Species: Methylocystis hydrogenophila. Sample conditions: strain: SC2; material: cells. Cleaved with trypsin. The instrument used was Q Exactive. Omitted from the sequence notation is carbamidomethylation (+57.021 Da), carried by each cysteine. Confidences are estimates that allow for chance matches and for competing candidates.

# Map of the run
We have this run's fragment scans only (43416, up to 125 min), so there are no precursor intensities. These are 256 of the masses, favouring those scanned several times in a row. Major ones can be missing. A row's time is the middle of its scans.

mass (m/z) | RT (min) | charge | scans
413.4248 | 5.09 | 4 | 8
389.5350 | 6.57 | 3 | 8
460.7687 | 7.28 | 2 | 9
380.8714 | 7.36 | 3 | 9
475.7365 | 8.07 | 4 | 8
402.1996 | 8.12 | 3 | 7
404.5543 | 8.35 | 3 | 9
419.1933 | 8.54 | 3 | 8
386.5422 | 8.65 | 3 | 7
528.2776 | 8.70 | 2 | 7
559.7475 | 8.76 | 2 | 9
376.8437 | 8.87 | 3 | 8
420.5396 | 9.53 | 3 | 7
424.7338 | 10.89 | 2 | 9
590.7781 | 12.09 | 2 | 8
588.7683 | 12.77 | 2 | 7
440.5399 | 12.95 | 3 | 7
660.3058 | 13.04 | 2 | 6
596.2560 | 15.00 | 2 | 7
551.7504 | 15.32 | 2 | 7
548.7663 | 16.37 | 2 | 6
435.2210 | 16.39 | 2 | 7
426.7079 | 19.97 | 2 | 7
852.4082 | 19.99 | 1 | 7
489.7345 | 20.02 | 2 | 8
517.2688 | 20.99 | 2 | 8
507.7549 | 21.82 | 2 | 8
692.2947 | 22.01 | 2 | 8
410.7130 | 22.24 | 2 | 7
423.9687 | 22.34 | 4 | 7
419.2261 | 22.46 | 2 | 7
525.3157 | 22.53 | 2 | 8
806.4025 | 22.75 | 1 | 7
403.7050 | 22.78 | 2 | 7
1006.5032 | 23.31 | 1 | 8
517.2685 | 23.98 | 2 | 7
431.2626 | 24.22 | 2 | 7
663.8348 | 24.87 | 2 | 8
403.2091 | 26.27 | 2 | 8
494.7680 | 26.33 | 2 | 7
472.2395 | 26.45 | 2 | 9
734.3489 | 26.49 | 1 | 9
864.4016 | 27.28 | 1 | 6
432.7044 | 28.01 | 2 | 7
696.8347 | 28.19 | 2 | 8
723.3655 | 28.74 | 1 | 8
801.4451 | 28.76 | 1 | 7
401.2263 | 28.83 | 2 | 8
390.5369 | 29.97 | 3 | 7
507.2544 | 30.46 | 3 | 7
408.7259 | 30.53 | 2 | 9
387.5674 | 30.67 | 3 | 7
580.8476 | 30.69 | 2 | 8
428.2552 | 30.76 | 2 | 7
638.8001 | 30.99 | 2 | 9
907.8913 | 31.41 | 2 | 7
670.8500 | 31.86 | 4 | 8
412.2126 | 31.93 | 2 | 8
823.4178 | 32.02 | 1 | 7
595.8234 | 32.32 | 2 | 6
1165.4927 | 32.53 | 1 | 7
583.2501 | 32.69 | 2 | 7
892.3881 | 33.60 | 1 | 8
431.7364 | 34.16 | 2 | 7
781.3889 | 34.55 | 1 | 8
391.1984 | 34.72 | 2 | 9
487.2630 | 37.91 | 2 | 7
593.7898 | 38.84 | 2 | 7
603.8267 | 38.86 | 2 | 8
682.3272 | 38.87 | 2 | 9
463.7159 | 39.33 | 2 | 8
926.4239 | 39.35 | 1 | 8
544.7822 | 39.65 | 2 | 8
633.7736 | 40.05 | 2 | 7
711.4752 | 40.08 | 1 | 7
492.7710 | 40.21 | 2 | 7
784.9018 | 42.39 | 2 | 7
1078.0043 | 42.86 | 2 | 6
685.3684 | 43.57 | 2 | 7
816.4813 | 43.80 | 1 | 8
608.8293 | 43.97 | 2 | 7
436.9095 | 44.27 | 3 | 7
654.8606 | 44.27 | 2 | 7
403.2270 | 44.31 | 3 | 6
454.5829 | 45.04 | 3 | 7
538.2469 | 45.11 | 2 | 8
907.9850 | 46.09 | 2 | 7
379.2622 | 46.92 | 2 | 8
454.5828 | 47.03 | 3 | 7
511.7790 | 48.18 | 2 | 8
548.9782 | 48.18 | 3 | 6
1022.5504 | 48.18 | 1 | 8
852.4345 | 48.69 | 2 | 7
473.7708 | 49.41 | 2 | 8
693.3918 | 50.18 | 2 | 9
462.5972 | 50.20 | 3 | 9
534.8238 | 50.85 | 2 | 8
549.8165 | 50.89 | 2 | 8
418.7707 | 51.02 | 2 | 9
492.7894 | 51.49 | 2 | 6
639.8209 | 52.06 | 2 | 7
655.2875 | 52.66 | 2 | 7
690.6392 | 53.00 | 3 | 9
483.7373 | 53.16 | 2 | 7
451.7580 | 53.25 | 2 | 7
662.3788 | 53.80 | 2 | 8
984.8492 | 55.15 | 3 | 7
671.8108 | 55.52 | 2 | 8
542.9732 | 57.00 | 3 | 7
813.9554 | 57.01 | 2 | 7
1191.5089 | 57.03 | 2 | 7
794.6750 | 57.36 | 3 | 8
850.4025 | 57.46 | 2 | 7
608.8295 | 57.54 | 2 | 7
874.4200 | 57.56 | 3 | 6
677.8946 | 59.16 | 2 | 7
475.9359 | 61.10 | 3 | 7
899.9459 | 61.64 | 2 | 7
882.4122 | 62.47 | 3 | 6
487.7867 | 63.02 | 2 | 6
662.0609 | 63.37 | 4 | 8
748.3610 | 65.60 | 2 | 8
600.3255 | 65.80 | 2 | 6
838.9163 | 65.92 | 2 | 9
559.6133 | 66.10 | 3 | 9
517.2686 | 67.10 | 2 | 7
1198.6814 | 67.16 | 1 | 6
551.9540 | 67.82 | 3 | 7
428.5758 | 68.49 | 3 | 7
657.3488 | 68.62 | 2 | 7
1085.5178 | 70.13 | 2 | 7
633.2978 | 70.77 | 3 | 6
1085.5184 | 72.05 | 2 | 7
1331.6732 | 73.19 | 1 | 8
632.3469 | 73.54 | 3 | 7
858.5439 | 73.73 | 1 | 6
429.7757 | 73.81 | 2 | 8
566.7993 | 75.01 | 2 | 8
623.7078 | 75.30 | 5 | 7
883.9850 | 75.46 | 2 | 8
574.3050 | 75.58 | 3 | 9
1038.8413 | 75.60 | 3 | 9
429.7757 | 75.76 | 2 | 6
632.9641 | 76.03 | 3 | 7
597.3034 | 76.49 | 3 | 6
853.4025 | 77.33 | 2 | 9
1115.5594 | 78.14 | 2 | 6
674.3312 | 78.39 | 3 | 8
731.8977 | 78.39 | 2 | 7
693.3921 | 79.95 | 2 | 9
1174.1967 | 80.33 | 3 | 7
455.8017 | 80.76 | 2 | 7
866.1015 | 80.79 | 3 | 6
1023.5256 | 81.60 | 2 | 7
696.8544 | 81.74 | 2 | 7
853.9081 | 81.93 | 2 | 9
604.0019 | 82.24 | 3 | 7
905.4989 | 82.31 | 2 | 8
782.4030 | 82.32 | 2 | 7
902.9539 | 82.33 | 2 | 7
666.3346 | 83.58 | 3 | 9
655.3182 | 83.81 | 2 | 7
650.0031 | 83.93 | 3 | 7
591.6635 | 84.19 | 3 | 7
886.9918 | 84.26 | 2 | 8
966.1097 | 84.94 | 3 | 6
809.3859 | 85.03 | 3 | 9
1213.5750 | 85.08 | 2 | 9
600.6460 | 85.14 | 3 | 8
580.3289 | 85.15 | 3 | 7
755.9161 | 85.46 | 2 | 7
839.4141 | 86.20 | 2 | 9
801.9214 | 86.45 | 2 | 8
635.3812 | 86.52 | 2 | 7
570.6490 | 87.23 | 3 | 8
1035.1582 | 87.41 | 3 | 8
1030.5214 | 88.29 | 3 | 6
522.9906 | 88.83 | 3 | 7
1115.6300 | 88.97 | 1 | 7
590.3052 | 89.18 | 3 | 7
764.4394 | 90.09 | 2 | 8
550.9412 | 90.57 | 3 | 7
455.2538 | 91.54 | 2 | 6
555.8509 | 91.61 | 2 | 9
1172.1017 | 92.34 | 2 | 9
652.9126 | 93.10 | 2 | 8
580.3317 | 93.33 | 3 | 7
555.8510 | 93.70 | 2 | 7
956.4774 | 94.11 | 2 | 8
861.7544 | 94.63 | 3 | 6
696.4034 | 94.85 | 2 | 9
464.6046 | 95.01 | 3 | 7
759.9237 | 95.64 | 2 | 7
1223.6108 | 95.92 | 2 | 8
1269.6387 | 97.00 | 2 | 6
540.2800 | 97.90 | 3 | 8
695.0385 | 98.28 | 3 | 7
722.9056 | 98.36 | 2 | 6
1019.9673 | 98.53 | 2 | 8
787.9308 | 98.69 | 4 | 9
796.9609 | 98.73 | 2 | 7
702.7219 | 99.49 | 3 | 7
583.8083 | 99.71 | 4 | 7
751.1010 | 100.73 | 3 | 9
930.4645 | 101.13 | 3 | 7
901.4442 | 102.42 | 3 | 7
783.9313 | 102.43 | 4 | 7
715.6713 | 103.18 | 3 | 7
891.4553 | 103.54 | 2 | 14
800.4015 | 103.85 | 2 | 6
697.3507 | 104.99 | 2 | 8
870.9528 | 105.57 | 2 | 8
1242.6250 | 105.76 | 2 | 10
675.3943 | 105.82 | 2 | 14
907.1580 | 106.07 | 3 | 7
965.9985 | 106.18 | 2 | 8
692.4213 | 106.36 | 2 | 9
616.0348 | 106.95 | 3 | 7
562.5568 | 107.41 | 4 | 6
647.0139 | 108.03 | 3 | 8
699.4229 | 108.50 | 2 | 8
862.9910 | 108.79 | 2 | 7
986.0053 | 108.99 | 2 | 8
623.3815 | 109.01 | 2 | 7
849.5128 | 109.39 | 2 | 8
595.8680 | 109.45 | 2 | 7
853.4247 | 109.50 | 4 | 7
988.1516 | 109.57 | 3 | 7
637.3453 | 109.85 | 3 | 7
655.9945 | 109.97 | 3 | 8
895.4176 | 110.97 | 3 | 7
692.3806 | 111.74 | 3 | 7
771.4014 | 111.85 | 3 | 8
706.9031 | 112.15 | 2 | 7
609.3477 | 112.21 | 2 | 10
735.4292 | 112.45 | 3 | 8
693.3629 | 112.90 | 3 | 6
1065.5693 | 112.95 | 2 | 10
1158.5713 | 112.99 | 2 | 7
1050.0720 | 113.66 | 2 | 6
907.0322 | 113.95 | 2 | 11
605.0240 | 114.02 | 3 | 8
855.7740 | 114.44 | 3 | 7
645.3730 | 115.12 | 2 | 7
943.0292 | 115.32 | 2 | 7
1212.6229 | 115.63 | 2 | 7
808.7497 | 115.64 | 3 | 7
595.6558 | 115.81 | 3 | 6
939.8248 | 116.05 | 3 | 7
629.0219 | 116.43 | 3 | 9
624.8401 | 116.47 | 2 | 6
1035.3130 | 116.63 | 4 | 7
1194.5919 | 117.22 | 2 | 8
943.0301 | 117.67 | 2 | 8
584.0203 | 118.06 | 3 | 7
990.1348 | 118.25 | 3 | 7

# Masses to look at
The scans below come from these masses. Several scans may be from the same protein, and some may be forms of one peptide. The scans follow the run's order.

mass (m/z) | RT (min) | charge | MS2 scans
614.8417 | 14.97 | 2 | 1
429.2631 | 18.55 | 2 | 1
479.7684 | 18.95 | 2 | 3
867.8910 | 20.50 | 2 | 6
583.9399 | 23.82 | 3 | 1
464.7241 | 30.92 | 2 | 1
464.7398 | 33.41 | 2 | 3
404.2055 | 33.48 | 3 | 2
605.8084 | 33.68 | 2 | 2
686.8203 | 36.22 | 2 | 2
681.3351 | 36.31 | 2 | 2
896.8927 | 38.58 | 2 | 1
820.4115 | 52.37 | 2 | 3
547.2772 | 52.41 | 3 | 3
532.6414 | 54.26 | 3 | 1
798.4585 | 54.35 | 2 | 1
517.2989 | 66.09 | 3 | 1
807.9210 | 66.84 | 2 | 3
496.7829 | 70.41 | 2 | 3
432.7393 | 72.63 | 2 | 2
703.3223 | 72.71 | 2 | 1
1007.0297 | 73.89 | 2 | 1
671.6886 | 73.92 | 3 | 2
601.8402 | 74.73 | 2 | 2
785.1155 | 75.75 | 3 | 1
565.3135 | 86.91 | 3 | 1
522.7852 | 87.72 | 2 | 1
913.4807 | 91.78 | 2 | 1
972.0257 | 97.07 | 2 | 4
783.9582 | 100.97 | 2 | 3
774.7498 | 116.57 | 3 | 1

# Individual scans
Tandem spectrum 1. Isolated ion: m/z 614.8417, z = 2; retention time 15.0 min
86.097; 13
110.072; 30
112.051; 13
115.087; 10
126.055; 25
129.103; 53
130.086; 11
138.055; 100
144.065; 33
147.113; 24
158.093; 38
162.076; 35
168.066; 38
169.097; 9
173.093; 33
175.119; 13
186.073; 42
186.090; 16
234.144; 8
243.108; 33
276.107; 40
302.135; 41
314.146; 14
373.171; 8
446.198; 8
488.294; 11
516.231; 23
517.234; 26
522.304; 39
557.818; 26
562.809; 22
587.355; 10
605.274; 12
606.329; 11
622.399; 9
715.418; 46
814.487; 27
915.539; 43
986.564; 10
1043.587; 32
Peptide: NAGATVQVAKNR
Est. probability: 0.99
Source protein: Large ribosomal subunit protein uL10 (rplJ, A0A3G8M165, Methylocystis rosea)
Peak annotations: 175.119 = y1 | 488.294 = y4 | 587.355 = y5 | 715.418 = y6 | 814.487 = y7 | 915.539 = y8 | 986.564 = y9 | 1043.587 = y10 | 522.304 = y10++ | 557.818 = y11++ | 186.090 = b2 | 243.108 = b3 | 314.146 = b4 | 158.093 = a2 | 606.329 = precursor-NH3++

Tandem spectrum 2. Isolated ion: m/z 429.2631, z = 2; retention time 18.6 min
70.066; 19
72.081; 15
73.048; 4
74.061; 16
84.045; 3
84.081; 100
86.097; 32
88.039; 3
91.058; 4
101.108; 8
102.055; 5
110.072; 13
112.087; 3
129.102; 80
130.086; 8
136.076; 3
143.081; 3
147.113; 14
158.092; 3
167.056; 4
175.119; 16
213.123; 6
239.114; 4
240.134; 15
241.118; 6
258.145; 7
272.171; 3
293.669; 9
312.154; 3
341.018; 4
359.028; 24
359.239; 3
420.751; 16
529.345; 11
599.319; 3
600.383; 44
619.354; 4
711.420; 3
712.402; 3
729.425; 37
Peptide: KEAVAALR
Est. probability: 0.95
Source protein: Large ribosomal subunit protein uL10 (rplJ, A0A3G8M165, Methylocystis rosea)
Peak annotations: 175.119 = y1 | 359.239 = y3 | 529.345 = y5 | 600.383 = y6 | 729.425 = y7 | 258.145 = b2 | 158.092 = y1-NH3 | 711.420 = y7-H2O | 712.402 = y7-NH3 | 240.134 = b2-H2O | 241.118 = b2-NH3 | 312.154 = b3-NH3 | 101.108 = a1 | 420.751 = precursor-NH3++ | 72.081 = Imm-V | 84.045 = Imm-E-H2O | 84.081 = Imm-K-NH3 | 86.097 = Imm-L/I | 102.055 = Imm-E | 112.087 = Imm-R-NH3

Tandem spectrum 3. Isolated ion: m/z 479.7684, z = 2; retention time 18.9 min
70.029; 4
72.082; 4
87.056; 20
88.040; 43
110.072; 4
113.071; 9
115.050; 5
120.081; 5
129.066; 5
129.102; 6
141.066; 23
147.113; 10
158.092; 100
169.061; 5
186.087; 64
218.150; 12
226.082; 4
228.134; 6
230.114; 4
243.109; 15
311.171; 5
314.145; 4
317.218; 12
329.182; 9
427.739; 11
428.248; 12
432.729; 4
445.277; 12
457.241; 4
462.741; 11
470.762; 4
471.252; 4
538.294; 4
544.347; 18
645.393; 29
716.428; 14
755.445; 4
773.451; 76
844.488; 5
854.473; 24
Compared with scan 1, the neutral mass is about 270.15 Da lighter. Recurring here: scan 1's b2, b3 and b4. Moved by the same mass: that scan's y4 to 218.150 (y2 here), y5 to 317.218 (y3 here), y6 to 445.277 (y4 here), y7 to 544.347 (y5 here), y8 to 645.393 (y6 here).
Peptide: NAGATVQVAK
Est. probability: 0.99
Source protein: Large ribosomal subunit protein uL10 (rplJ, A0A3G8M165, Methylocystis rosea)
Peak annotations: 147.113 = y1 | 218.150 = y2 | 317.218 = y3 | 445.277 = y4 | 544.347 = y5 | 645.393 = y6 | 716.428 = y7 | 773.451 = y8 | 844.488 = y9 | 186.087 = b2 | 243.109 = b3 | 314.145 = b4 | 129.102 = y1-H2O | 428.248 = y4-NH3 | 755.445 = y8-H2O | 169.061 = b2-NH3 | 226.082 = b3-NH3 | 87.056 = a1 | 158.092 = a2 | 470.762 = precursor-H2O++ | 471.252 = precursor-NH3++ | 129.066 = internal AG | 228.134 = internal VQ | 230.114 = internal GAT | 311.171 = internal TVQ-H2O | 329.182 = internal TVQ | 72.082 = Imm-V

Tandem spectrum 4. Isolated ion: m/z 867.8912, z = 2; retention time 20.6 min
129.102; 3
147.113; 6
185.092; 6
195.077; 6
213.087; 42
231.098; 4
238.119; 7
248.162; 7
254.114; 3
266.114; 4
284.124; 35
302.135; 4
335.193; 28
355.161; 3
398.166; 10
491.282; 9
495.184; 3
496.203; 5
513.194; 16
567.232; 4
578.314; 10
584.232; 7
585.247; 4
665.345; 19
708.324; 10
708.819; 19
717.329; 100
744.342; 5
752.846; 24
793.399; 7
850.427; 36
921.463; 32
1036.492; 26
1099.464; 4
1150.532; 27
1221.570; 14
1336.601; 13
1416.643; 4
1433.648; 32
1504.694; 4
Peptide: unknown

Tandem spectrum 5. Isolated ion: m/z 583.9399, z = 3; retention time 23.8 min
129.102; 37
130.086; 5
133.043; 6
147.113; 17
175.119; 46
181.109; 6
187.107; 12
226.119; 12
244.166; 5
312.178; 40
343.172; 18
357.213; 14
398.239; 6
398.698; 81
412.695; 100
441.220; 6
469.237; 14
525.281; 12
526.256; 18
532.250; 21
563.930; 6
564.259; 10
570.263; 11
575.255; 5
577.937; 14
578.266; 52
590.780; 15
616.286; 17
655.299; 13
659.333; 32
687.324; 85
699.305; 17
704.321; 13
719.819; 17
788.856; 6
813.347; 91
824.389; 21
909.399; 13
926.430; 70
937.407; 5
Peptide: RADLCAHLNEEEHR
Est. probability: 0.99
Source protein: Glycosyltransferase (F7D13_14425, A0ABX6EK20, Methylocystis rosea)
Peak annotations: 175.119 = y1 | 312.178 = y2 | 441.220 = y3 | 570.263 = y4 | 699.305 = y5 | 813.347 = y6 | 926.430 = y7 | 532.250 = y8++ | 704.321 = y11++ | 343.172 = b3 | 616.286 = b5 | 687.324 = b6 | 824.389 = b7 | 412.695 = b7++ | 469.237 = b8++ | 526.256 = b9++ | 590.780 = b10++ | 655.299 = b11++ | 719.819 = b12++ | 909.399 = y7-NH3 | 659.333 = a6 | 577.937 = precursor-H2O+++ | 578.266 = precursor-NH3+++ | 133.043 = Imm-C(cam)

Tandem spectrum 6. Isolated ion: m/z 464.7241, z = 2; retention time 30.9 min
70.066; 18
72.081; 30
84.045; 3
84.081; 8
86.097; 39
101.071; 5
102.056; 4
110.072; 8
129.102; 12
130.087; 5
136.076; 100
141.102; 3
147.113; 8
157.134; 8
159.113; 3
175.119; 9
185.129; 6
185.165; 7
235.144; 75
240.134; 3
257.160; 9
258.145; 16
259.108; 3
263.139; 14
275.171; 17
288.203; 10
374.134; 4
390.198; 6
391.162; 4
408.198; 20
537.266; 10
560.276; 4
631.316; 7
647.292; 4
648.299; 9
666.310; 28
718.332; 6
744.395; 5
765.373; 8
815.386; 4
Peptide: YVEFDQK
Est. probability: 0.99
Source protein: Polyhydroxybutyrate depolymerase (F7D13_04210, A0ABX6EFL7, Methylocystis rosea)
Peak annotations: 147.113 = y1 | 275.171 = y2 | 390.198 = y3 | 537.266 = y4 | 666.310 = y5 | 765.373 = y6 | 263.139 = b2 | 129.102 = y1-H2O | 130.087 = y1-NH3 | 257.160 = y2-H2O | 258.145 = y2-NH3 | 648.299 = y5-H2O | 235.144 = a2 | 391.162 = internal FDQ | 72.081 = Imm-V | 84.045 = Imm-E-H2O | 84.081 = Imm-K-NH3 | 101.071 = Imm-Q | 102.056 = Imm-E | 136.076 = Imm-Y

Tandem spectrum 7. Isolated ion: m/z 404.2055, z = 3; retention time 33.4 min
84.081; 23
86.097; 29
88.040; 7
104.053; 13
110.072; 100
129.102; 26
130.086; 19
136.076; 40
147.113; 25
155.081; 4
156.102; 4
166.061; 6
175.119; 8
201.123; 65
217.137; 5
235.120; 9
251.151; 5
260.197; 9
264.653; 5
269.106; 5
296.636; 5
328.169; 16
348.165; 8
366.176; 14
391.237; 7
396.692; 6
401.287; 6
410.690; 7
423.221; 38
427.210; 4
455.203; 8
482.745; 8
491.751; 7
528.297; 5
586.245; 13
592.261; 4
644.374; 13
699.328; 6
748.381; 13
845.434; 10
Peptide: DIHPGYHMIK
Est. probability: 0.99
Source protein: Large ribosomal subunit protein bL31 (rpmE, A0A3G8M482, Methylocystis rosea)
Peak annotations: 147.113 = y1 | 260.197 = y2 | 391.237 = y3 | 528.297 = y4 | 264.653 = y4++ | 748.381 = y6 | 845.434 = y7 | 423.221 = y7++ | 491.751 = y8++ | 328.169 = y8+++ | 366.176 = b3 | 410.690 = b7++ | 129.102 = y1-H2O | 130.086 = y1-NH3 | 348.165 = b3-H2O | 88.040 = a1 | 201.123 = a2 | 155.081 = internal PG | 235.120 = internal HP | 251.151 = internal IH | 269.106 = internal HM | 455.203 = internal HPGY | 586.245 = internal PGYHM | 699.328 = internal PGYHMI | 84.081 = Imm-K-NH3 | 86.097 = Imm-L/I | 104.053 = Imm-M | 110.072 = Imm-H | 136.076 = Imm-Y

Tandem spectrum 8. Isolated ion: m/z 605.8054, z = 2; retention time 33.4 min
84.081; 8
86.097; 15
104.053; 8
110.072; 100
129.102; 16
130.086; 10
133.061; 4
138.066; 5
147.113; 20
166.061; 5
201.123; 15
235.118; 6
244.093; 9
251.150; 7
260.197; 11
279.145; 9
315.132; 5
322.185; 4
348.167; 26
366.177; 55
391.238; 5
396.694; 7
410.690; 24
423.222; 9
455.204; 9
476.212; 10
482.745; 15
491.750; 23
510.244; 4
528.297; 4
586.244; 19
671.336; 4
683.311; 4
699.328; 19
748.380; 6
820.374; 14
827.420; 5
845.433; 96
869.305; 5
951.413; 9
Same neutral mass as scan 7, in a different charge state and at about the same time. Recurring here: that scan's y1, y2, y3, y4, y6, y7, y7++ and y8++.
Peptide: DIHPGYHMIK
Est. probability: 0.99
Source protein: Large ribosomal subunit protein bL31 (rpmE, A0A3G8M482, Methylocystis rosea)
Peak annotations: 147.113 = y1 | 260.197 = y2 | 391.238 = y3 | 528.297 = y4 | 748.380 = y6 | 845.433 = y7 | 423.222 = y7++ | 491.750 = y8++ | 366.177 = b3 | 683.311 = b6 | 820.374 = b7 | 410.690 = b7++ | 951.413 = b8 | 476.212 = b8++ | 129.102 = y1-H2O | 130.086 = y1-NH3 | 348.167 = b3-H2O | 201.123 = a2 | 235.118 = internal HP | 251.150 = internal IH | 455.204 = internal HPGY | 586.244 = internal PGYHM | 699.328 = internal PGYHMI | 84.081 = Imm-K-NH3 | 86.097 = Imm-L/I | 104.053 = Imm-M | 110.072 = Imm-H

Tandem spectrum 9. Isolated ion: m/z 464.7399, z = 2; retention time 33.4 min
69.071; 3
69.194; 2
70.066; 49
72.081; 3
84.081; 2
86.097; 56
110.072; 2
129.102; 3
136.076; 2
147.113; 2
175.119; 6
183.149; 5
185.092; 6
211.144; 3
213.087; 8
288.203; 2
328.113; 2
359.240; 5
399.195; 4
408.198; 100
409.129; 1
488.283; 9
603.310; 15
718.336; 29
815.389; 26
Peptide: IPDDEALR
Est. probability: 0.99
Source protein: Cysteine synthase A (EHO51_06655, A0A3G8M3C0, Methylocystis rosea)
Peak annotations: 175.119 = y1 | 288.203 = y2 | 359.240 = y3 | 488.283 = y4 | 603.310 = y5 | 718.336 = y6 | 815.389 = y7 | 408.198 = y7++ | 211.144 = b2 | 399.195 = y7-H2O++ | 183.149 = a2 | 185.092 = internal PD-CO | 213.087 = internal PD | 328.113 = internal PDD | 70.066 = Imm-P | 86.097 = Imm-L/I

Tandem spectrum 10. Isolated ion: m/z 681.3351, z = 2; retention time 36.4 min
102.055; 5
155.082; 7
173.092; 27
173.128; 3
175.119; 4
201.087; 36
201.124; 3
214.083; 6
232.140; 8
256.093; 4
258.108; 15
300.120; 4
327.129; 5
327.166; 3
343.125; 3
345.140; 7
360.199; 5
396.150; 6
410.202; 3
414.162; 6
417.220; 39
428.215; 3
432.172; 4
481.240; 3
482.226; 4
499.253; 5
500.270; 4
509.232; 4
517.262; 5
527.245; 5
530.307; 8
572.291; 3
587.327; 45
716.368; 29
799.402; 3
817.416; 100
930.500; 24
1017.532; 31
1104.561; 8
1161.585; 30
Peptide: AEGSSITEGIGQGR
Est. probability: 0.99
Source protein: a variant or close relative of Cysteine synthase A (EHO51_06655, A0A3G8M3C0, Methylocystis rosea)
Peak annotations: 175.119 = y1 | 232.140 = y2 | 360.199 = y3 | 417.220 = y4 | 530.307 = y5 | 587.327 = y6 | 716.368 = y7 | 817.416 = y8 | 930.500 = y9 | 1017.532 = y10 | 1104.561 = y11 | 1161.585 = y12 | 201.087 = b2 | 258.108 = b3 | 345.140 = b4 | 432.172 = b5 | 799.402 = y8-H2O | 500.270 = y10-H2O++ | 572.291 = y12-H2O++ | 327.129 = b4-H2O | 414.162 = b5-H2O | 527.245 = b6-H2O | 173.092 = a2 | 173.128 = internal SI-CO | 201.124 = internal SI | 102.055 = Imm-E

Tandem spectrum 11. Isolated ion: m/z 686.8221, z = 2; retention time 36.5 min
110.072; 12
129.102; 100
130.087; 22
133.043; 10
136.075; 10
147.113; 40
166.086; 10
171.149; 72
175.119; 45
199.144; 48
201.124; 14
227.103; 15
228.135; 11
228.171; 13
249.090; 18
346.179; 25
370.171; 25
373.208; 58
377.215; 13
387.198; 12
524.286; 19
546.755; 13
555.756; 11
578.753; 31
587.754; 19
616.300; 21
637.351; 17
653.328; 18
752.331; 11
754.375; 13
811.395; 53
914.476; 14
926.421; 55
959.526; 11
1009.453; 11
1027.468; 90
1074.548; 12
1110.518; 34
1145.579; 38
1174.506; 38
Peptide: VVM(ox)TDGTEFTTR
Est. probability: 0.99
Source protein: Large ribosomal subunit protein bL31 (rpmE, A0A3G8M482, Methylocystis rosea)
Peak annotations: 175.119 = y1 | 377.215 = y3 | 524.286 = y4 | 653.328 = y5 | 754.375 = y6 | 811.395 = y7 | 926.421 = y8 | 1027.468 = y9 | 1174.506 = y10 | 587.754 = y10++ | 199.144 = b2 | 346.179 = b3 | 1009.453 = y9-H2O | 555.756 = y10-CH4SO++ | 578.753 = y10-H2O++ | 171.149 = a2 | 249.090 = internal M(ox)T

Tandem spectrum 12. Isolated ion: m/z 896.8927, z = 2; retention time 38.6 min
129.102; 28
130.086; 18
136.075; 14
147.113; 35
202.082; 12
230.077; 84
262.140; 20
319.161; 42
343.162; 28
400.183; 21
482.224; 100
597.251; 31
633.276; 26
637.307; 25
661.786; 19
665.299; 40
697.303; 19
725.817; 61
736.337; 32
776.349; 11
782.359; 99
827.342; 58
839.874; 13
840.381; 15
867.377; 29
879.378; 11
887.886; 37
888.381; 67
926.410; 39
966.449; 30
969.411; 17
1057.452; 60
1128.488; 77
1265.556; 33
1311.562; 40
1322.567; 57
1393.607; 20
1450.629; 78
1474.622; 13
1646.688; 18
Peptide: NDIGAGHAMVTEDYGDK
Est. probability: 0.99
Source protein: Polyhydroxybutyrate depolymerase (F7D13_04210, A0ABX6EFL7, Methylocystis rosea)
Peak annotations: 147.113 = y1 | 262.140 = y2 | 319.161 = y3 | 482.224 = y4 | 597.251 = y5 | 827.342 = y7 | 926.410 = y8 | 1057.452 = y9 | 1128.488 = y10 | 1265.556 = y11 | 633.276 = y11++ | 1322.567 = y12 | 661.786 = y12++ | 1393.607 = y13 | 697.303 = y13++ | 1450.629 = y14 | 725.817 = y14++ | 782.359 = y15++ | 839.874 = y16++ | 230.077 = b2 | 343.162 = b3 | 400.183 = b4 | 665.299 = b7 | 736.337 = b8 | 867.377 = b9 | 966.449 = b10 | 1311.562 = b13 | 1474.622 = b14 | 1646.688 = b16 | 129.102 = y1-H2O | 130.086 = y1-NH3 | 202.082 = a2 | 637.307 = a7 | 887.886 = precursor-H2O++ | 888.381 = precursor-NH3++ | 136.075 = Imm-Y | 840.381 = y16++ isotope

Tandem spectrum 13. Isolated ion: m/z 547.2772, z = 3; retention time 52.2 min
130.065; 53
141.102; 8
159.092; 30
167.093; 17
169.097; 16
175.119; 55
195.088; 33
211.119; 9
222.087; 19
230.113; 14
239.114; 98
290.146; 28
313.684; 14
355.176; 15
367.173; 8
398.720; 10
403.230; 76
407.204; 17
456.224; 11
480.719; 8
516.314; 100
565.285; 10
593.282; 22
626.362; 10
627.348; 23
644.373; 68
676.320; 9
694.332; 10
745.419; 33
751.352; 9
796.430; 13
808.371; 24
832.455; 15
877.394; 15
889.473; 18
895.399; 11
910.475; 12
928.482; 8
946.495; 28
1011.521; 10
Peptide: THPAWTGGSTQLLDR
Est. probability: 0.99
Source protein: Large ribosomal subunit protein bL31 (rpmE, A0A3G8M482, Methylocystis rosea)
Peak annotations: 175.119 = y1 | 290.146 = y2 | 403.230 = y3 | 516.314 = y4 | 644.373 = y5 | 745.419 = y6 | 832.455 = y7 | 889.473 = y8 | 946.495 = y9 | 239.114 = b2 | 407.204 = b4 | 593.282 = b5 | 694.332 = b6 | 751.352 = b7 | 808.371 = b8 | 895.399 = b9 | 626.362 = y5-H2O | 627.348 = y5-NH3 | 313.684 = y5-H2O++ | 928.482 = y9-H2O | 676.320 = b6-H2O | 367.173 = b7-H2O++ | 877.394 = b9-H2O | 211.119 = a2 | 565.285 = a5 | 141.102 = internal PA-CO | 169.097 = internal PA | 230.113 = internal TQ | 355.176 = internal PAW | 456.224 = internal PAWT | 159.092 = Imm-W

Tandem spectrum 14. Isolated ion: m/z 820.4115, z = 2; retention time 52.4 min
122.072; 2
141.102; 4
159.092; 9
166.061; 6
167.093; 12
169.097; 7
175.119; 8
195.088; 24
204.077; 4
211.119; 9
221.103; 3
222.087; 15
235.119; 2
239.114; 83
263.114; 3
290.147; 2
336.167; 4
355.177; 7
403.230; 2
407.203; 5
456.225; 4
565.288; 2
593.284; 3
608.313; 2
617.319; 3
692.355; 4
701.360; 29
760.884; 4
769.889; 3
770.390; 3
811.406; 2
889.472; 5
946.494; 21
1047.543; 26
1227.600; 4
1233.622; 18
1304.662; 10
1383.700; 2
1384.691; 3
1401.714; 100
The same neutral mass as scan 13, at another charge and at about the same time. Recurring here: that scan's b2, b4, b5, y1, y2, y3, y8 and y9.
Peptide: THPAWTGGSTQLLDR
Est. probability: 0.99
Source protein: Large ribosomal subunit protein bL31 (rpmE, A0A3G8M482, Methylocystis rosea)
Peak annotations: 175.119 = y1 | 290.147 = y2 | 403.230 = y3 | 889.472 = y8 | 946.494 = y9 | 1047.543 = y10 | 1233.622 = y11 | 617.319 = y11++ | 1304.662 = y12 | 1401.714 = y13 | 701.360 = y13++ | 769.889 = y14++ | 239.114 = b2 | 336.167 = b3 | 407.203 = b4 | 593.284 = b5 | 608.313 = y11-H2O++ | 1383.700 = y13-H2O | 1384.691 = y13-NH3 | 692.355 = y13-H2O++ | 760.884 = y14-H2O++ | 221.103 = b2-H2O | 211.119 = a2 | 565.288 = a5 | 811.406 = precursor-H2O++ | 141.102 = internal PA-CO | 169.097 = internal PA | 235.119 = internal HP | 355.177 = internal PAW | 456.225 = internal PAWT | 159.092 = Imm-W | 770.390 = y14++ isotope

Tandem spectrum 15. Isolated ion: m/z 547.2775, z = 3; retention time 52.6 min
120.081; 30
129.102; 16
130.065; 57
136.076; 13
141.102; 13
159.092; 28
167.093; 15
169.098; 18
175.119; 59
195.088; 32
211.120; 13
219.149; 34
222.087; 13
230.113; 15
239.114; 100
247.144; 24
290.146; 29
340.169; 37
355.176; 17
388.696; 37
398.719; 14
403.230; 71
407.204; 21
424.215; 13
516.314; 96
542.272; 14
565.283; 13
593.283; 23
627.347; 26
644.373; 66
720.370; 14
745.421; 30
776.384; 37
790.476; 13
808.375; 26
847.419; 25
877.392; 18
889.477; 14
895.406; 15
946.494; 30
Same precursor as scan 13 and at about the same time. Recurring here: that scan's y1, y2, y3, y4, y5, y6, y8 and y9.
Peptide: THPAWTGGSTQLLDR
Est. probability: 0.99
Source protein: Large ribosomal subunit protein bL31 (rpmE, A0A3G8M482, Methylocystis rosea)
Peak annotations: 175.119 = y1 | 290.146 = y2 | 403.230 = y3 | 516.314 = y4 | 644.373 = y5 | 745.421 = y6 | 889.477 = y8 | 946.494 = y9 | 239.114 = b2 | 407.204 = b4 | 593.283 = b5 | 808.375 = b8 | 895.406 = b9 | 627.347 = y5-NH3 | 877.392 = b9-H2O | 211.120 = a2 | 141.102 = internal PA-CO | 169.098 = internal PA | 230.113 = internal TQ | 355.176 = internal PAW | 159.092 = Imm-W

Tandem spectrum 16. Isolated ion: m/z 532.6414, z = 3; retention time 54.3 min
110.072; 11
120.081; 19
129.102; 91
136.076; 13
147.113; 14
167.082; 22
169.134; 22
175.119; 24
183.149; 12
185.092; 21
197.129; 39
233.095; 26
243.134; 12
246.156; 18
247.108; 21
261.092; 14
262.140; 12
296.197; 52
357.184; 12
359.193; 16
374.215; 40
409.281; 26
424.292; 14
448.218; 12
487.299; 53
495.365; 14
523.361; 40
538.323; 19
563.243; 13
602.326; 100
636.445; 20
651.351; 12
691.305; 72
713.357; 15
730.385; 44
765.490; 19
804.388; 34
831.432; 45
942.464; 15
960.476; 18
Peptide: KVPVVLETQDIQAR
Est. probability: 0.99
Source protein: Glycosyltransferase (F7D13_14425, A0ABX6EK20, Methylocystis rosea)
Peak annotations: 175.119 = y1 | 246.156 = y2 | 374.215 = y3 | 487.299 = y4 | 602.326 = y5 | 730.385 = y6 | 831.432 = y7 | 960.476 = y8 | 424.292 = b4 | 523.361 = b5 | 636.445 = b6 | 765.490 = b7 | 357.184 = y3-NH3 | 713.357 = y6-NH3 | 942.464 = y8-H2O | 495.365 = a5 | 169.134 = internal VP-CO | 197.129 = internal VP | 243.134 = internal LE | 296.197 = internal VPV | 409.281 = internal PVVL | 538.323 = internal PVVLE

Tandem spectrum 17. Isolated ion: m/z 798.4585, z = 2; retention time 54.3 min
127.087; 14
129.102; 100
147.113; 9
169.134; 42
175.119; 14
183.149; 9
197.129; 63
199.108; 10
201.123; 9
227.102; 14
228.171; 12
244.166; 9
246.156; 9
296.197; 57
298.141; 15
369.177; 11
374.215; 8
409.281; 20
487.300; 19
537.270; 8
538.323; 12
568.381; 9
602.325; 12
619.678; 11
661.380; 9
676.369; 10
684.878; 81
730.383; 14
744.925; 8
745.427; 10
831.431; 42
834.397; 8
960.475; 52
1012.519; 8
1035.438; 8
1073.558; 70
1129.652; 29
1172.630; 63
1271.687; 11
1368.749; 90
The same neutral mass as scan 16, at another charge and at about the same time. Recurring here: scan 16's y1, y2, y3, y4, y5, y6, y7 and y8.
Peptide: KVPVVLETQDIQAR
Est. probability: 0.99
Source protein: Glycosyltransferase (F7D13_14425, A0ABX6EK20, Methylocystis rosea)
Peak annotations: 175.119 = y1 | 246.156 = y2 | 374.215 = y3 | 487.300 = y4 | 602.325 = y5 | 730.383 = y6 | 831.431 = y7 | 960.475 = y8 | 1073.558 = y9 | 1172.630 = y10 | 1271.687 = y11 | 1368.749 = y12 | 684.878 = y12++ | 228.171 = b2 | 676.369 = y12-NH3++ | 169.134 = internal VP-CO | 197.129 = internal VP | 296.197 = internal VPV | 409.281 = internal PVVL | 538.323 = internal PVVLE

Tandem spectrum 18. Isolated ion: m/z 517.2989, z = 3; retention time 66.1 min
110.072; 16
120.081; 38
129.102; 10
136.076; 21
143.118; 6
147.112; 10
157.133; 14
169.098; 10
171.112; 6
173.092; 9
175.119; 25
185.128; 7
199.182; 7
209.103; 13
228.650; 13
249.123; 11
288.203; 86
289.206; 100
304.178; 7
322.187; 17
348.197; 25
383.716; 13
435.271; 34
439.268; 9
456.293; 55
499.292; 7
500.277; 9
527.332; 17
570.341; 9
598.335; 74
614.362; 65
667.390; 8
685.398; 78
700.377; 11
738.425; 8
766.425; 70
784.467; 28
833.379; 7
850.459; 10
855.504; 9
Peptide: HALIYPAVASAPLAR
Est. probability: 0.99
Source protein: Glycosyltransferase (F7D13_14425, A0ABX6EK20, Methylocystis rosea)
Peak annotations: 175.119 = y1 | 456.293 = y4 | 228.650 = y4++ | 527.332 = y5 | 614.362 = y6 | 685.398 = y7 | 784.467 = y8 | 855.504 = y9 | 209.103 = b2 | 322.187 = b3 | 435.271 = b4 | 598.335 = b5 | 348.197 = b6++ | 766.425 = b7 | 383.716 = b7++ | 439.268 = y4-NH3 | 667.390 = y7-H2O | 304.178 = b3-H2O | 570.341 = a5 | 738.425 = a7 | 143.118 = internal AV-CO | 157.133 = internal AL-CO | 169.098 = internal PA | 171.112 = internal AV | 185.128 = internal AL | 110.072 = Imm-H | 136.076 = Imm-Y

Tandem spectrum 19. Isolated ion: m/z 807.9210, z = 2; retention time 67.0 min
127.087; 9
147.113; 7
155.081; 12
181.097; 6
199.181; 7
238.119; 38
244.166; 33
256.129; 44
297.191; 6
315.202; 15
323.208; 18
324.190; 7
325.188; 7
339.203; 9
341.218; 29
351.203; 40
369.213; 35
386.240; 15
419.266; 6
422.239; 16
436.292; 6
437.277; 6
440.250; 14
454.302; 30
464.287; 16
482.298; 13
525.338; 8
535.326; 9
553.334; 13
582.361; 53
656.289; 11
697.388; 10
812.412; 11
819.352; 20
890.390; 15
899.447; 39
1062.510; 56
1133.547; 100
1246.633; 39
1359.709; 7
Peptide: GPTLIAYSDDPVAAPK
Est. probability: 0.99
Source protein: Large ribosomal subunit protein uL10 (rplJ, A0A3G8M165, Methylocystis rosea)
Peak annotations: 147.113 = y1 | 244.166 = y2 | 315.202 = y3 | 386.240 = y4 | 582.361 = y6 | 697.388 = y7 | 812.412 = y8 | 899.447 = y9 | 1062.510 = y10 | 1133.547 = y11 | 1246.633 = y12 | 1359.709 = y13 | 155.081 = b2 | 256.129 = b3 | 369.213 = b4 | 482.298 = b5 | 553.334 = b6 | 297.191 = y3-H2O | 238.119 = b3-H2O | 351.203 = b4-H2O | 464.287 = b5-H2O | 535.326 = b6-H2O | 127.087 = a2 | 341.218 = a4 | 454.302 = a5 | 525.338 = a6 | 339.203 = internal PVAA

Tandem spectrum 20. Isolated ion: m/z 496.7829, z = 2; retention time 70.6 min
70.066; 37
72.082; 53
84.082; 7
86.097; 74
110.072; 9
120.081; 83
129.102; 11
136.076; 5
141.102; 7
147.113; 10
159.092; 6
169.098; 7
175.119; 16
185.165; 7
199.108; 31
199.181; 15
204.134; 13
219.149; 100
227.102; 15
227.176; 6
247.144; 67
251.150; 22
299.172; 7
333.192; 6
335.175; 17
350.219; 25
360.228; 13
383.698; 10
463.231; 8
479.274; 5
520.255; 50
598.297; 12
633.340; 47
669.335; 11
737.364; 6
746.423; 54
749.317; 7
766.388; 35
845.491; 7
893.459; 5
Peptide: FVILGGAMGK
Est. probability: 0.99
Source protein: Large ribosomal subunit protein uL10 (rplJ, A0A3G8M165, Methylocystis rosea)
Peak annotations: 147.113 = y1 | 204.134 = y2 | 335.175 = y3 | 463.231 = y5 | 520.255 = y6 | 633.340 = y7 | 746.423 = y8 | 845.491 = y9 | 247.144 = b2 | 360.228 = b3 | 129.102 = y1-H2O | 219.149 = a2 | 199.181 = internal IL-CO | 227.176 = internal IL | 299.172 = internal LGGA | 72.082 = Imm-V | 84.082 = Imm-K-NH3 | 86.097 = Imm-L/I | 120.081 = Imm-F

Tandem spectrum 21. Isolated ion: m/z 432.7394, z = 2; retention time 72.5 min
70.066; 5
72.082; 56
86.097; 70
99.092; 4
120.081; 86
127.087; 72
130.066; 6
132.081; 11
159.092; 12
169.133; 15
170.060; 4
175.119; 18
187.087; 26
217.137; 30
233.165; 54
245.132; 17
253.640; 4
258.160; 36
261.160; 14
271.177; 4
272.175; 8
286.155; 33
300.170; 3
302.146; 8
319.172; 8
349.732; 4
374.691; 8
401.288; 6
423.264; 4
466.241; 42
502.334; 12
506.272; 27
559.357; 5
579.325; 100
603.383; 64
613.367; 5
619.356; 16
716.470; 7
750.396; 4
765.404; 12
Peptide: VWLFSGR
Est. probability: 0.99
Source protein: Polyhydroxybutyrate depolymerase (F7D13_04210, A0ABX6EFL7, Methylocystis rosea)
Peak annotations: 175.119 = y1 | 319.172 = y3 | 466.241 = y4 | 579.325 = y5 | 765.404 = y6 | 286.155 = b2 | 302.146 = y3-NH3 | 374.691 = y6-NH3++ | 258.160 = a2 | 233.165 = internal LF-CO | 261.160 = internal LF | 272.175 = internal WL-CO | 300.170 = internal WL | 72.082 = Imm-V | 86.097 = Imm-L/I | 120.081 = Imm-F | 159.092 = Imm-W

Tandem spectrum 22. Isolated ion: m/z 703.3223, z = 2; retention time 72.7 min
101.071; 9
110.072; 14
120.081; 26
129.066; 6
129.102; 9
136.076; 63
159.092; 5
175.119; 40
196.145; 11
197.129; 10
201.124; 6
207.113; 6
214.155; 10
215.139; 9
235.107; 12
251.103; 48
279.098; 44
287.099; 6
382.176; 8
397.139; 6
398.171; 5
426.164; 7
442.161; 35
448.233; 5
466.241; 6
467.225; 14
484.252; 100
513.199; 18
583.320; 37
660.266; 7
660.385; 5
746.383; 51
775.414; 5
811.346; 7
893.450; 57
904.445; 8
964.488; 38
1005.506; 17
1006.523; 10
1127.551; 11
Peptide: DYYAFYVPPDR
Est. probability: 0.99
Source protein: a variant or close relative of Polyhydroxybutyrate depolymerase (F7D13_04210, A0ABX6EFL7, Methylocystis rosea)
Peak annotations: 175.119 = y1 | 484.252 = y4 | 583.320 = y5 | 746.383 = y6 | 893.450 = y7 | 964.488 = y8 | 1127.551 = y9 | 279.098 = b2 | 442.161 = b3 | 513.199 = b4 | 660.266 = b5 | 466.241 = y4-H2O | 467.225 = y4-NH3 | 251.103 = a2 | 197.129 = internal VP | 207.113 = internal YA-CO | 235.107 = internal YA | 382.176 = internal YAF | 398.171 = internal YYA | 120.081 = Imm-F | 136.076 = Imm-Y

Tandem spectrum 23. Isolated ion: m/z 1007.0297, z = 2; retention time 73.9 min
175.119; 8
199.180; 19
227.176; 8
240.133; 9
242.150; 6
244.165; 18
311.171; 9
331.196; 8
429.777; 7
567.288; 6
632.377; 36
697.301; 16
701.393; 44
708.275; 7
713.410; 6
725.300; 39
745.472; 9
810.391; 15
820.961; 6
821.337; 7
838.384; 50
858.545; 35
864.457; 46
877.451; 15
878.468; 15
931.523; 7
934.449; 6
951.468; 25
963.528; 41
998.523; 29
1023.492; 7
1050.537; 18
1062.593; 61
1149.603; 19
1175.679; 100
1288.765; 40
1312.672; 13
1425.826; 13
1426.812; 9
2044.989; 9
Peptide: WADTNHIIVVYPQTISR
Est. probability: 0.99
Source protein: Polyhydroxybutyrate depolymerase (F7D13_04210, A0ABX6EFL7, Methylocystis rosea)
Peak annotations: 175.119 = y1 | 701.393 = y6 | 864.457 = y7 | 963.528 = y8 | 1062.593 = y9 | 1175.679 = y10 | 1288.765 = y11 | 1425.826 = y12 | 713.410 = y12++ | 820.961 = y14++ | 878.468 = y15++ | 725.300 = b6 | 838.384 = b7 | 951.468 = b8 | 1050.537 = b9 | 1149.603 = b10 | 1312.672 = b11 | 708.275 = b6-NH3 | 934.449 = b8-NH3 | 697.301 = a6 | 810.391 = a7 | 998.523 = precursor-NH3++ | 199.180 = internal II-CO | 227.176 = internal II

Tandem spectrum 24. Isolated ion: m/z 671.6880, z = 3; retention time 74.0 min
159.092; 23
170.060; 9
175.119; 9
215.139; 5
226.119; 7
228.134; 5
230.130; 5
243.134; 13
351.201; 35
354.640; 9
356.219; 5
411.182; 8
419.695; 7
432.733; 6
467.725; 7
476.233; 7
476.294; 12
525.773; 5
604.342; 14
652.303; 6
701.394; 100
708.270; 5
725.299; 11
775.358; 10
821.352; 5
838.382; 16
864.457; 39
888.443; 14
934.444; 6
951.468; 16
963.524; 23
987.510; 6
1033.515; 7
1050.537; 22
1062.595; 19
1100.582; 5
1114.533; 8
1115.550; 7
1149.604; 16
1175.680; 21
The same neutral mass as scan 23, in a different charge state and at about the same time. The peaks in common include scan 23's b9, b10, y1, y6, y7, y8, y9 and y10.
Peptide: WADTNHIIVVYPQTISR
Est. probability: 0.99
Source protein: Polyhydroxybutyrate depolymerase (F7D13_04210, A0ABX6EFL7, Methylocystis rosea)
Peak annotations: 175.119 = y1 | 604.342 = y5 | 701.394 = y6 | 351.201 = y6++ | 864.457 = y7 | 432.733 = y7++ | 963.524 = y8 | 1062.595 = y9 | 1175.680 = y10 | 725.299 = b6 | 838.382 = b7 | 419.695 = b7++ | 951.468 = b8 | 476.233 = b8++ | 1050.537 = b9 | 525.773 = b9++ | 1149.604 = b10 | 708.270 = b6-NH3 | 354.640 = b6-NH3++ | 821.352 = b7-NH3 | 411.182 = b7-NH3++ | 934.444 = b8-NH3 | 467.725 = b8-NH3++ | 1033.515 = b9-NH3 | 230.130 = a2 | 215.139 = internal TI | 226.119 = internal PQ | 159.092 = Imm-W

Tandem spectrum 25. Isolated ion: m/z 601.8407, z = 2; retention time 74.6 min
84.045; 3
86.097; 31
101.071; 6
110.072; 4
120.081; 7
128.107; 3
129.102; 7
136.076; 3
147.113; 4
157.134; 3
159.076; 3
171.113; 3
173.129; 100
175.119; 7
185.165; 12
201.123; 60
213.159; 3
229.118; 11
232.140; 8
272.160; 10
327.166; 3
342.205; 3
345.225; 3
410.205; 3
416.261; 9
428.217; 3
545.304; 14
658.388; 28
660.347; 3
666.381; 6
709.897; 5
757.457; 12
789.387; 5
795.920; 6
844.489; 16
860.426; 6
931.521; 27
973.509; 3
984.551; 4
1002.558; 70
Peptide: TVASSVIEAIGR
Est. probability: 0.99
Source protein: Cysteine synthase A (EHO51_06655, A0A3G8M3C0, Methylocystis rosea)
Peak annotations: 175.119 = y1 | 232.140 = y2 | 345.225 = y3 | 416.261 = y4 | 545.304 = y5 | 757.457 = y7 | 844.489 = y8 | 931.521 = y9 | 1002.558 = y10 | 201.123 = b2 | 272.160 = b3 | 984.551 = y10-H2O | 428.217 = b5-H2O | 173.129 = a2 | 159.076 = internal AS | 171.113 = internal VA | 185.165 = internal VI-CO | 213.159 = internal VI | 342.205 = internal VIE | 84.045 = Imm-E-H2O | 86.097 = Imm-L/I

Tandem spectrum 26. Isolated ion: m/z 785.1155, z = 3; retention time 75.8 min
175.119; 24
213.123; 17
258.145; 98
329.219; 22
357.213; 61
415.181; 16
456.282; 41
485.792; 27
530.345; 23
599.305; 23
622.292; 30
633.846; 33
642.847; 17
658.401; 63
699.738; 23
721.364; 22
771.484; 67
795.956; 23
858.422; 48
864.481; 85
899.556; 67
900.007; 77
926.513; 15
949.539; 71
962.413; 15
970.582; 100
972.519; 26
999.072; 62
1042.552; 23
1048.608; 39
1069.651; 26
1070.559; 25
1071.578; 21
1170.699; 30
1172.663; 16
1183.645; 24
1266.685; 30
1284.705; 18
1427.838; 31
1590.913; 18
Peptide: TGVVVVAHYSGLTVAQLQNLRK
Est. probability: 0.99
Source protein: Large ribosomal subunit protein uL10 (rplJ, A0A3G8M165, Methylocystis rosea)
Peak annotations: 530.345 = y4 | 658.401 = y5 | 771.484 = y6 | 899.556 = y7 | 970.582 = y8 | 485.792 = y8++ | 1069.651 = y9 | 1170.699 = y10 | 1427.838 = y13 | 1590.913 = y14 | 795.956 = y14++ | 864.481 = y15++ | 900.007 = y16++ | 949.539 = y17++ | 999.072 = y18++ | 1048.608 = y19++ | 258.145 = b3 | 357.213 = b4 | 456.282 = b5 | 926.513 = b9 | 1070.559 = b11 | 1183.645 = b12 | 1284.705 = b13 | 642.847 = b13++ | 1266.685 = b13-H2O | 633.846 = b13-H2O++ | 329.219 = a4

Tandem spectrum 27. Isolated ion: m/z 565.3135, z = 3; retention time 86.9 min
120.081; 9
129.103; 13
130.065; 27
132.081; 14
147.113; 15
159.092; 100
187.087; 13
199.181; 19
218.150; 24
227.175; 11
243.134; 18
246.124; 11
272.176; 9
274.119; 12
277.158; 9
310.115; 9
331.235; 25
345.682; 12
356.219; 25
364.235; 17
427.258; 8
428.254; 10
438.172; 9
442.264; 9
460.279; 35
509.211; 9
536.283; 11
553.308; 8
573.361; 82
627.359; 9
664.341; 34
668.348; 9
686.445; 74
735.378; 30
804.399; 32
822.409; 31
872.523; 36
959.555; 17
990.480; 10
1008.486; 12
Peptide: LIHGDQASWLIEIAK
Est. probability: 0.50
Other possibilities: LIHGDQASWLIELAK (prob. 0.50)
The sequence fits with Ile and with Leu.
Source protein: Glycosyltransferase (F7D13_14425, A0ABX6EK20, Methylocystis rosea)
Peak annotations, assuming the first: 147.113 = y1 | 218.150 = y2 | 331.235 = y3 | 460.279 = y4 | 573.361 = y5 | 686.445 = y6 | 872.523 = y7 | 959.555 = y8 | 227.175 = b2 | 364.235 = b3 | 536.283 = b5 | 664.341 = b6 | 735.378 = b7 | 822.409 = b8 | 1008.486 = b9 | 129.103 = y1-H2O | 442.264 = y4-H2O | 428.254 = y7-NH3++ | 804.399 = b8-H2O | 990.480 = b9-H2O | 199.181 = a2 | 243.134 = internal IE | 246.124 = internal SW-CO | 274.119 = internal SW | 310.115 = internal HGD | 356.219 = internal LIE | 427.258 = internal IEIA | 438.172 = internal HGDQ | 159.092 = Imm-W

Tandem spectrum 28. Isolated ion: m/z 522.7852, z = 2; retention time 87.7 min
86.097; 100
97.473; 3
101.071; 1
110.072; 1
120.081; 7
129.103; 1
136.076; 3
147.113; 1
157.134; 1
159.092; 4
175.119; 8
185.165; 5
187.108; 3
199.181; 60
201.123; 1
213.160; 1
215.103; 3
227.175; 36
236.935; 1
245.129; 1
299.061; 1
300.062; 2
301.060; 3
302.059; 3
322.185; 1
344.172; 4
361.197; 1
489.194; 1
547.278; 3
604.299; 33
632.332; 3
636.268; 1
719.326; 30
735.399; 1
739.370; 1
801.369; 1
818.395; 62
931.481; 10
Peptide: LLVDGWWR
Est. probability: 0.99
Source protein: Glycosyltransferase (F7D13_14425, A0ABX6EK20, Methylocystis rosea)
Peak annotations: 175.119 = y1 | 361.197 = y2 | 547.278 = y3 | 604.299 = y4 | 719.326 = y5 | 818.395 = y6 | 931.481 = y7 | 227.175 = b2 | 344.172 = y2-NH3 | 801.369 = y6-NH3 | 199.181 = a2 | 185.165 = internal LV-CO | 187.108 = internal VD-CO | 213.160 = internal LV | 215.103 = internal VD | 86.097 = Imm-L/I | 159.092 = Imm-W

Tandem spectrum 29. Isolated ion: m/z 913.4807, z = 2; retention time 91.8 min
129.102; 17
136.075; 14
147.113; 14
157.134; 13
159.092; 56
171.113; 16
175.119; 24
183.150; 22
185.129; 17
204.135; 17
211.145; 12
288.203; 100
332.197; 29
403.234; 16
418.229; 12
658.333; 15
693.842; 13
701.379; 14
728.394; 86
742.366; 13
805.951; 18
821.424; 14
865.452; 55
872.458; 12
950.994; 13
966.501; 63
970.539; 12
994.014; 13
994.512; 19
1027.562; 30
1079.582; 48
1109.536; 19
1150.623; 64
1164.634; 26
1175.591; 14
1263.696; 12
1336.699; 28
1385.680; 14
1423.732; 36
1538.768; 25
Peptide: ALFASWALTHPEVDLR
Est. probability: 0.99
Source protein: Oxygen sensor histidine kinase NreB (F7D13_08050, A0ABX6EHE2, Methylocystis rosea)
Peak annotations: 175.119 = y1 | 288.203 = y2 | 728.394 = y6 | 865.452 = y7 | 966.501 = y8 | 1079.582 = y9 | 1150.623 = y10 | 1336.699 = y11 | 821.424 = y14++ | 185.129 = b2 | 332.197 = b3 | 403.234 = b4 | 1423.732 = b13 | 1538.768 = b14 | 658.333 = b6-H2O | 157.134 = a2 | 159.092 = Imm-W

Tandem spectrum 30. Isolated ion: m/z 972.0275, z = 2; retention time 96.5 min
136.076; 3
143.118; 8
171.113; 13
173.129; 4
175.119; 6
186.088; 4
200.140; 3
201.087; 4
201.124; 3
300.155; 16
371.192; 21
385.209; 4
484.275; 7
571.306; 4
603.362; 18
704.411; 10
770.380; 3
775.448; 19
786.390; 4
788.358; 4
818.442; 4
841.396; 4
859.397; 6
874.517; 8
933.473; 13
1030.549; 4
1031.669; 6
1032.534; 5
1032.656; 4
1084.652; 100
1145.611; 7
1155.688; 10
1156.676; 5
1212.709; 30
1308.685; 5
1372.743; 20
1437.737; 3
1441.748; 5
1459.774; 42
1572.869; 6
Peptide: AVEALSCGAPLVATPLAFR
Est. probability: 0.99
Source protein: Glycosyltransferase (F7D13_14425, A0ABX6EK20, Methylocystis rosea)
Peak annotations: 175.119 = y1 | 603.362 = y5 | 704.411 = y6 | 775.448 = y7 | 874.517 = y8 | 1084.652 = y10 | 1155.688 = y11 | 1212.709 = y12 | 1372.743 = y13 | 1459.774 = y14 | 1572.869 = y15 | 171.113 = b2 | 300.155 = b3 | 371.192 = b4 | 484.275 = b5 | 571.306 = b6 | 788.358 = b8 | 859.397 = b9 | 1437.737 = b15 | 1441.748 = y14-H2O | 841.396 = b9-H2O | 143.118 = a2 | 173.129 = internal LS-CO | 201.087 = internal EA | 201.124 = internal LS

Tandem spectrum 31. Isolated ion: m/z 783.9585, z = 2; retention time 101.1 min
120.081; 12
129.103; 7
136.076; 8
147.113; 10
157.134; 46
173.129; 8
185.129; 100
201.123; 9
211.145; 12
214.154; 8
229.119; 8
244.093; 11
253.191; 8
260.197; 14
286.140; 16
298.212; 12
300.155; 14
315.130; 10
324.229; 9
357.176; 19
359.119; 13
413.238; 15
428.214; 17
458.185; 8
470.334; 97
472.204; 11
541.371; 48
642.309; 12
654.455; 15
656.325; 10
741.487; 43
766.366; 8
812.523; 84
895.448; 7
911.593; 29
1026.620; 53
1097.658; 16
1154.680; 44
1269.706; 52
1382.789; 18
Peptide: IALDGADVASIAPLLK
Est. probability: 0.99
Source protein: Large ribosomal subunit protein uL10 (rplJ, A0A3G8M165, Methylocystis rosea)
Peak annotations: 147.113 = y1 | 260.197 = y2 | 470.334 = y4 | 541.371 = y5 | 654.455 = y6 | 741.487 = y7 | 812.523 = y8 | 911.593 = y9 | 1026.620 = y10 | 1097.658 = y11 | 1154.680 = y12 | 1269.706 = y13 | 1382.789 = y14 | 185.129 = b2 | 298.212 = b3 | 413.238 = b4 | 656.325 = b7 | 129.103 = y1-H2O | 895.448 = b10-H2O | 157.134 = a2 | 173.129 = internal SI-CO | 201.123 = internal SI | 211.145 = internal PL | 229.119 = internal LD | 244.093 = internal DGA | 286.140 = internal LDG | 300.155 = internal ALD | 324.229 = internal PLL | 357.176 = internal ALDG | 359.119 = internal DGAD

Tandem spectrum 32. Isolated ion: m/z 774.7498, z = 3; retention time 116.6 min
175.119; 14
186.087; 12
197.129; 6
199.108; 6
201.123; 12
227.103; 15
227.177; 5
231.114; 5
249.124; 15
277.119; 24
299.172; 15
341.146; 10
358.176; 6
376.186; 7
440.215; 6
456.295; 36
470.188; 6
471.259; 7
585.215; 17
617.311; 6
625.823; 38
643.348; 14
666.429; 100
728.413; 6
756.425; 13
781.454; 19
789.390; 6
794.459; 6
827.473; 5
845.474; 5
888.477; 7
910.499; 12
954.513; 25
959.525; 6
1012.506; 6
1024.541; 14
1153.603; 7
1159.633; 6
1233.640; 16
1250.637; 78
Peptide: EFVLATIANLPENEDPLPALR
Est. probability: 0.99
Source protein: Oxygen sensor histidine kinase NreB (F7D13_08050, A0ABX6EHE2, Methylocystis rosea)
Peak annotations: 175.119 = y1 | 456.295 = y4 | 666.429 = y6 | 781.454 = y7 | 910.499 = y8 | 1024.541 = y9 | 1250.637 = y11 | 625.823 = y11++ | 277.119 = b2 | 376.186 = b3 | 845.474 = b8 | 959.525 = b9 | 617.311 = y11-NH3++ | 358.176 = b3-H2O | 471.259 = b4-H2O | 643.348 = b6-H2O | 756.425 = b7-H2O | 827.473 = b8-H2O | 249.124 = a2 | 186.087 = internal AN | 199.108 = internal PE-CO | 227.103 = internal PE | 299.172 = internal IAN | 341.146 = internal PEN | 470.188 = internal PENE | 585.215 = internal PENED

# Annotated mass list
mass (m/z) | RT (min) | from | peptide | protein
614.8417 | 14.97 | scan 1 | NAGATVQVAKNR | rplJ
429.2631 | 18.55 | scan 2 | KEAVAALR | rplJ
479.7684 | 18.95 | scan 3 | NAGATVQVAK | rplJ
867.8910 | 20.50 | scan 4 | no label | -
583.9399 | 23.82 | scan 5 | RADLCAHLNEEEHR | Glycosyltransferase (A0ABX6EK20)
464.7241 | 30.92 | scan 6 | YVEFDQK | Polyhydroxybutyrate depolymerase (A0ABX6EFL7)
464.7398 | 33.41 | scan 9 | IPDDEALR | Cysteine synthase A (A0A3G8M3C0)
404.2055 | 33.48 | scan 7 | DIHPGYHMIK | rpmE
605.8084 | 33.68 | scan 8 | DIHPGYHMIK | rpmE
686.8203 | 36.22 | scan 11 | VVM(ox)TDGTEFTTR | rpmE
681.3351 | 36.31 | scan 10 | AEGSSITEGIGQGR | a variant or close relative of Cysteine synthase A (A0A3G8M3C0)
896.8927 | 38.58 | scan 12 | NDIGAGHAMVTEDYGDK | Polyhydroxybutyrate depolymerase (A0ABX6EFL7)
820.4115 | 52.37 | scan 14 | THPAWTGGSTQLLDR | rpmE
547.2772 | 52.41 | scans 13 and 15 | THPAWTGGSTQLLDR | rpmE
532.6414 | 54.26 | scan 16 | KVPVVLETQDIQAR | Glycosyltransferase (A0ABX6EK20)
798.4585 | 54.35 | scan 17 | KVPVVLETQDIQAR | Glycosyltransferase (A0ABX6EK20)
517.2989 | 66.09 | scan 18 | HALIYPAVASAPLAR | Glycosyltransferase (A0ABX6EK20)
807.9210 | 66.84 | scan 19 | GPTLIAYSDDPVAAPK | rplJ
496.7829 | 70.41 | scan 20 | FVILGGAMGK | rplJ
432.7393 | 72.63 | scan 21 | VWLFSGR | Polyhydroxybutyrate depolymerase (A0ABX6EFL7)
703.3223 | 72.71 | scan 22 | DYYAFYVPPDR | a variant or close relative of Polyhydroxybutyrate depolymerase (A0ABX6EFL7)
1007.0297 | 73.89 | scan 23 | WADTNHIIVVYPQTISR | Polyhydroxybutyrate depolymerase (A0ABX6EFL7)
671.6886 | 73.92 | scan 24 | WADTNHIIVVYPQTISR | Polyhydroxybutyrate depolymerase (A0ABX6EFL7)
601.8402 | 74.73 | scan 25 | TVASSVIEAIGR | Cysteine synthase A (A0A3G8M3C0)
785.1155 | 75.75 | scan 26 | TGVVVVAHYSGLTVAQLQNLRK | rplJ
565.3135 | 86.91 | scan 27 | LIHGDQASWLIEIAK (I or L uncertain) | Glycosyltransferase (A0ABX6EK20)
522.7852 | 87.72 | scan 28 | LLVDGWWR | Glycosyltransferase (A0ABX6EK20)
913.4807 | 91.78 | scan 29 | ALFASWALTHPEVDLR | Oxygen sensor histidine kinase NreB (A0ABX6EHE2)
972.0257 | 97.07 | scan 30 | AVEALSCGAPLVATPLAFR | Glycosyltransferase (A0ABX6EK20)
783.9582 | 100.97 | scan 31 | IALDGADVASIAPLLK | rplJ
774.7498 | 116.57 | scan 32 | EFVLATIANLPENEDPLPALR | Oxygen sensor histidine kinase NreB (A0ABX6EHE2)

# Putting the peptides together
- Scans 1, 2, 3, 19, 20, 26 and 31: 7 peptides of Large ribosomal subunit protein uL10 (rplJ, A0A3G8M165, Methylocystis rosea). These scans cover residues 7-14, 20-41, 45-56, 60-91 and 103-112 of its 171 residues.
- Scans 5, 16, 17, 18, 27, 28 and 30: 6 peptides of Glycosyltransferase (F7D13_14425, A0ABX6EK20, Methylocystis rosea). These scans cover residues 105-127, 162-175, 206-219, 230-244 and 334-352 of its 421 residues.
- Scans 6, 12, 21, 22, 23 and 24: 5 peptides of Polyhydroxybutyrate depolymerase (F7D13_04210, A0ABX6EFL7, Methylocystis rosea) or of its close relatives.
- Scans 7, 8, 11, 13, 14 and 15: 3 peptides of Large ribosomal subunit protein bL31 (rpmE, A0A3G8M482, Methylocystis rosea). These scans cover residues 4-25 and 43-57 of its 76 residues.
- Scans 9, 10 and 25: 3 peptides of Cysteine synthase A (EHO51_06655, A0A3G8M3C0, Methylocystis rosea) or of its close relatives.
- Scans 29 and 32: 2 peptides of Oxygen sensor histidine kinase NreB (F7D13_08050, A0ABX6EHE2, Methylocystis rosea). These scans cover residues 57-77 and 333-348 of its 469 residues.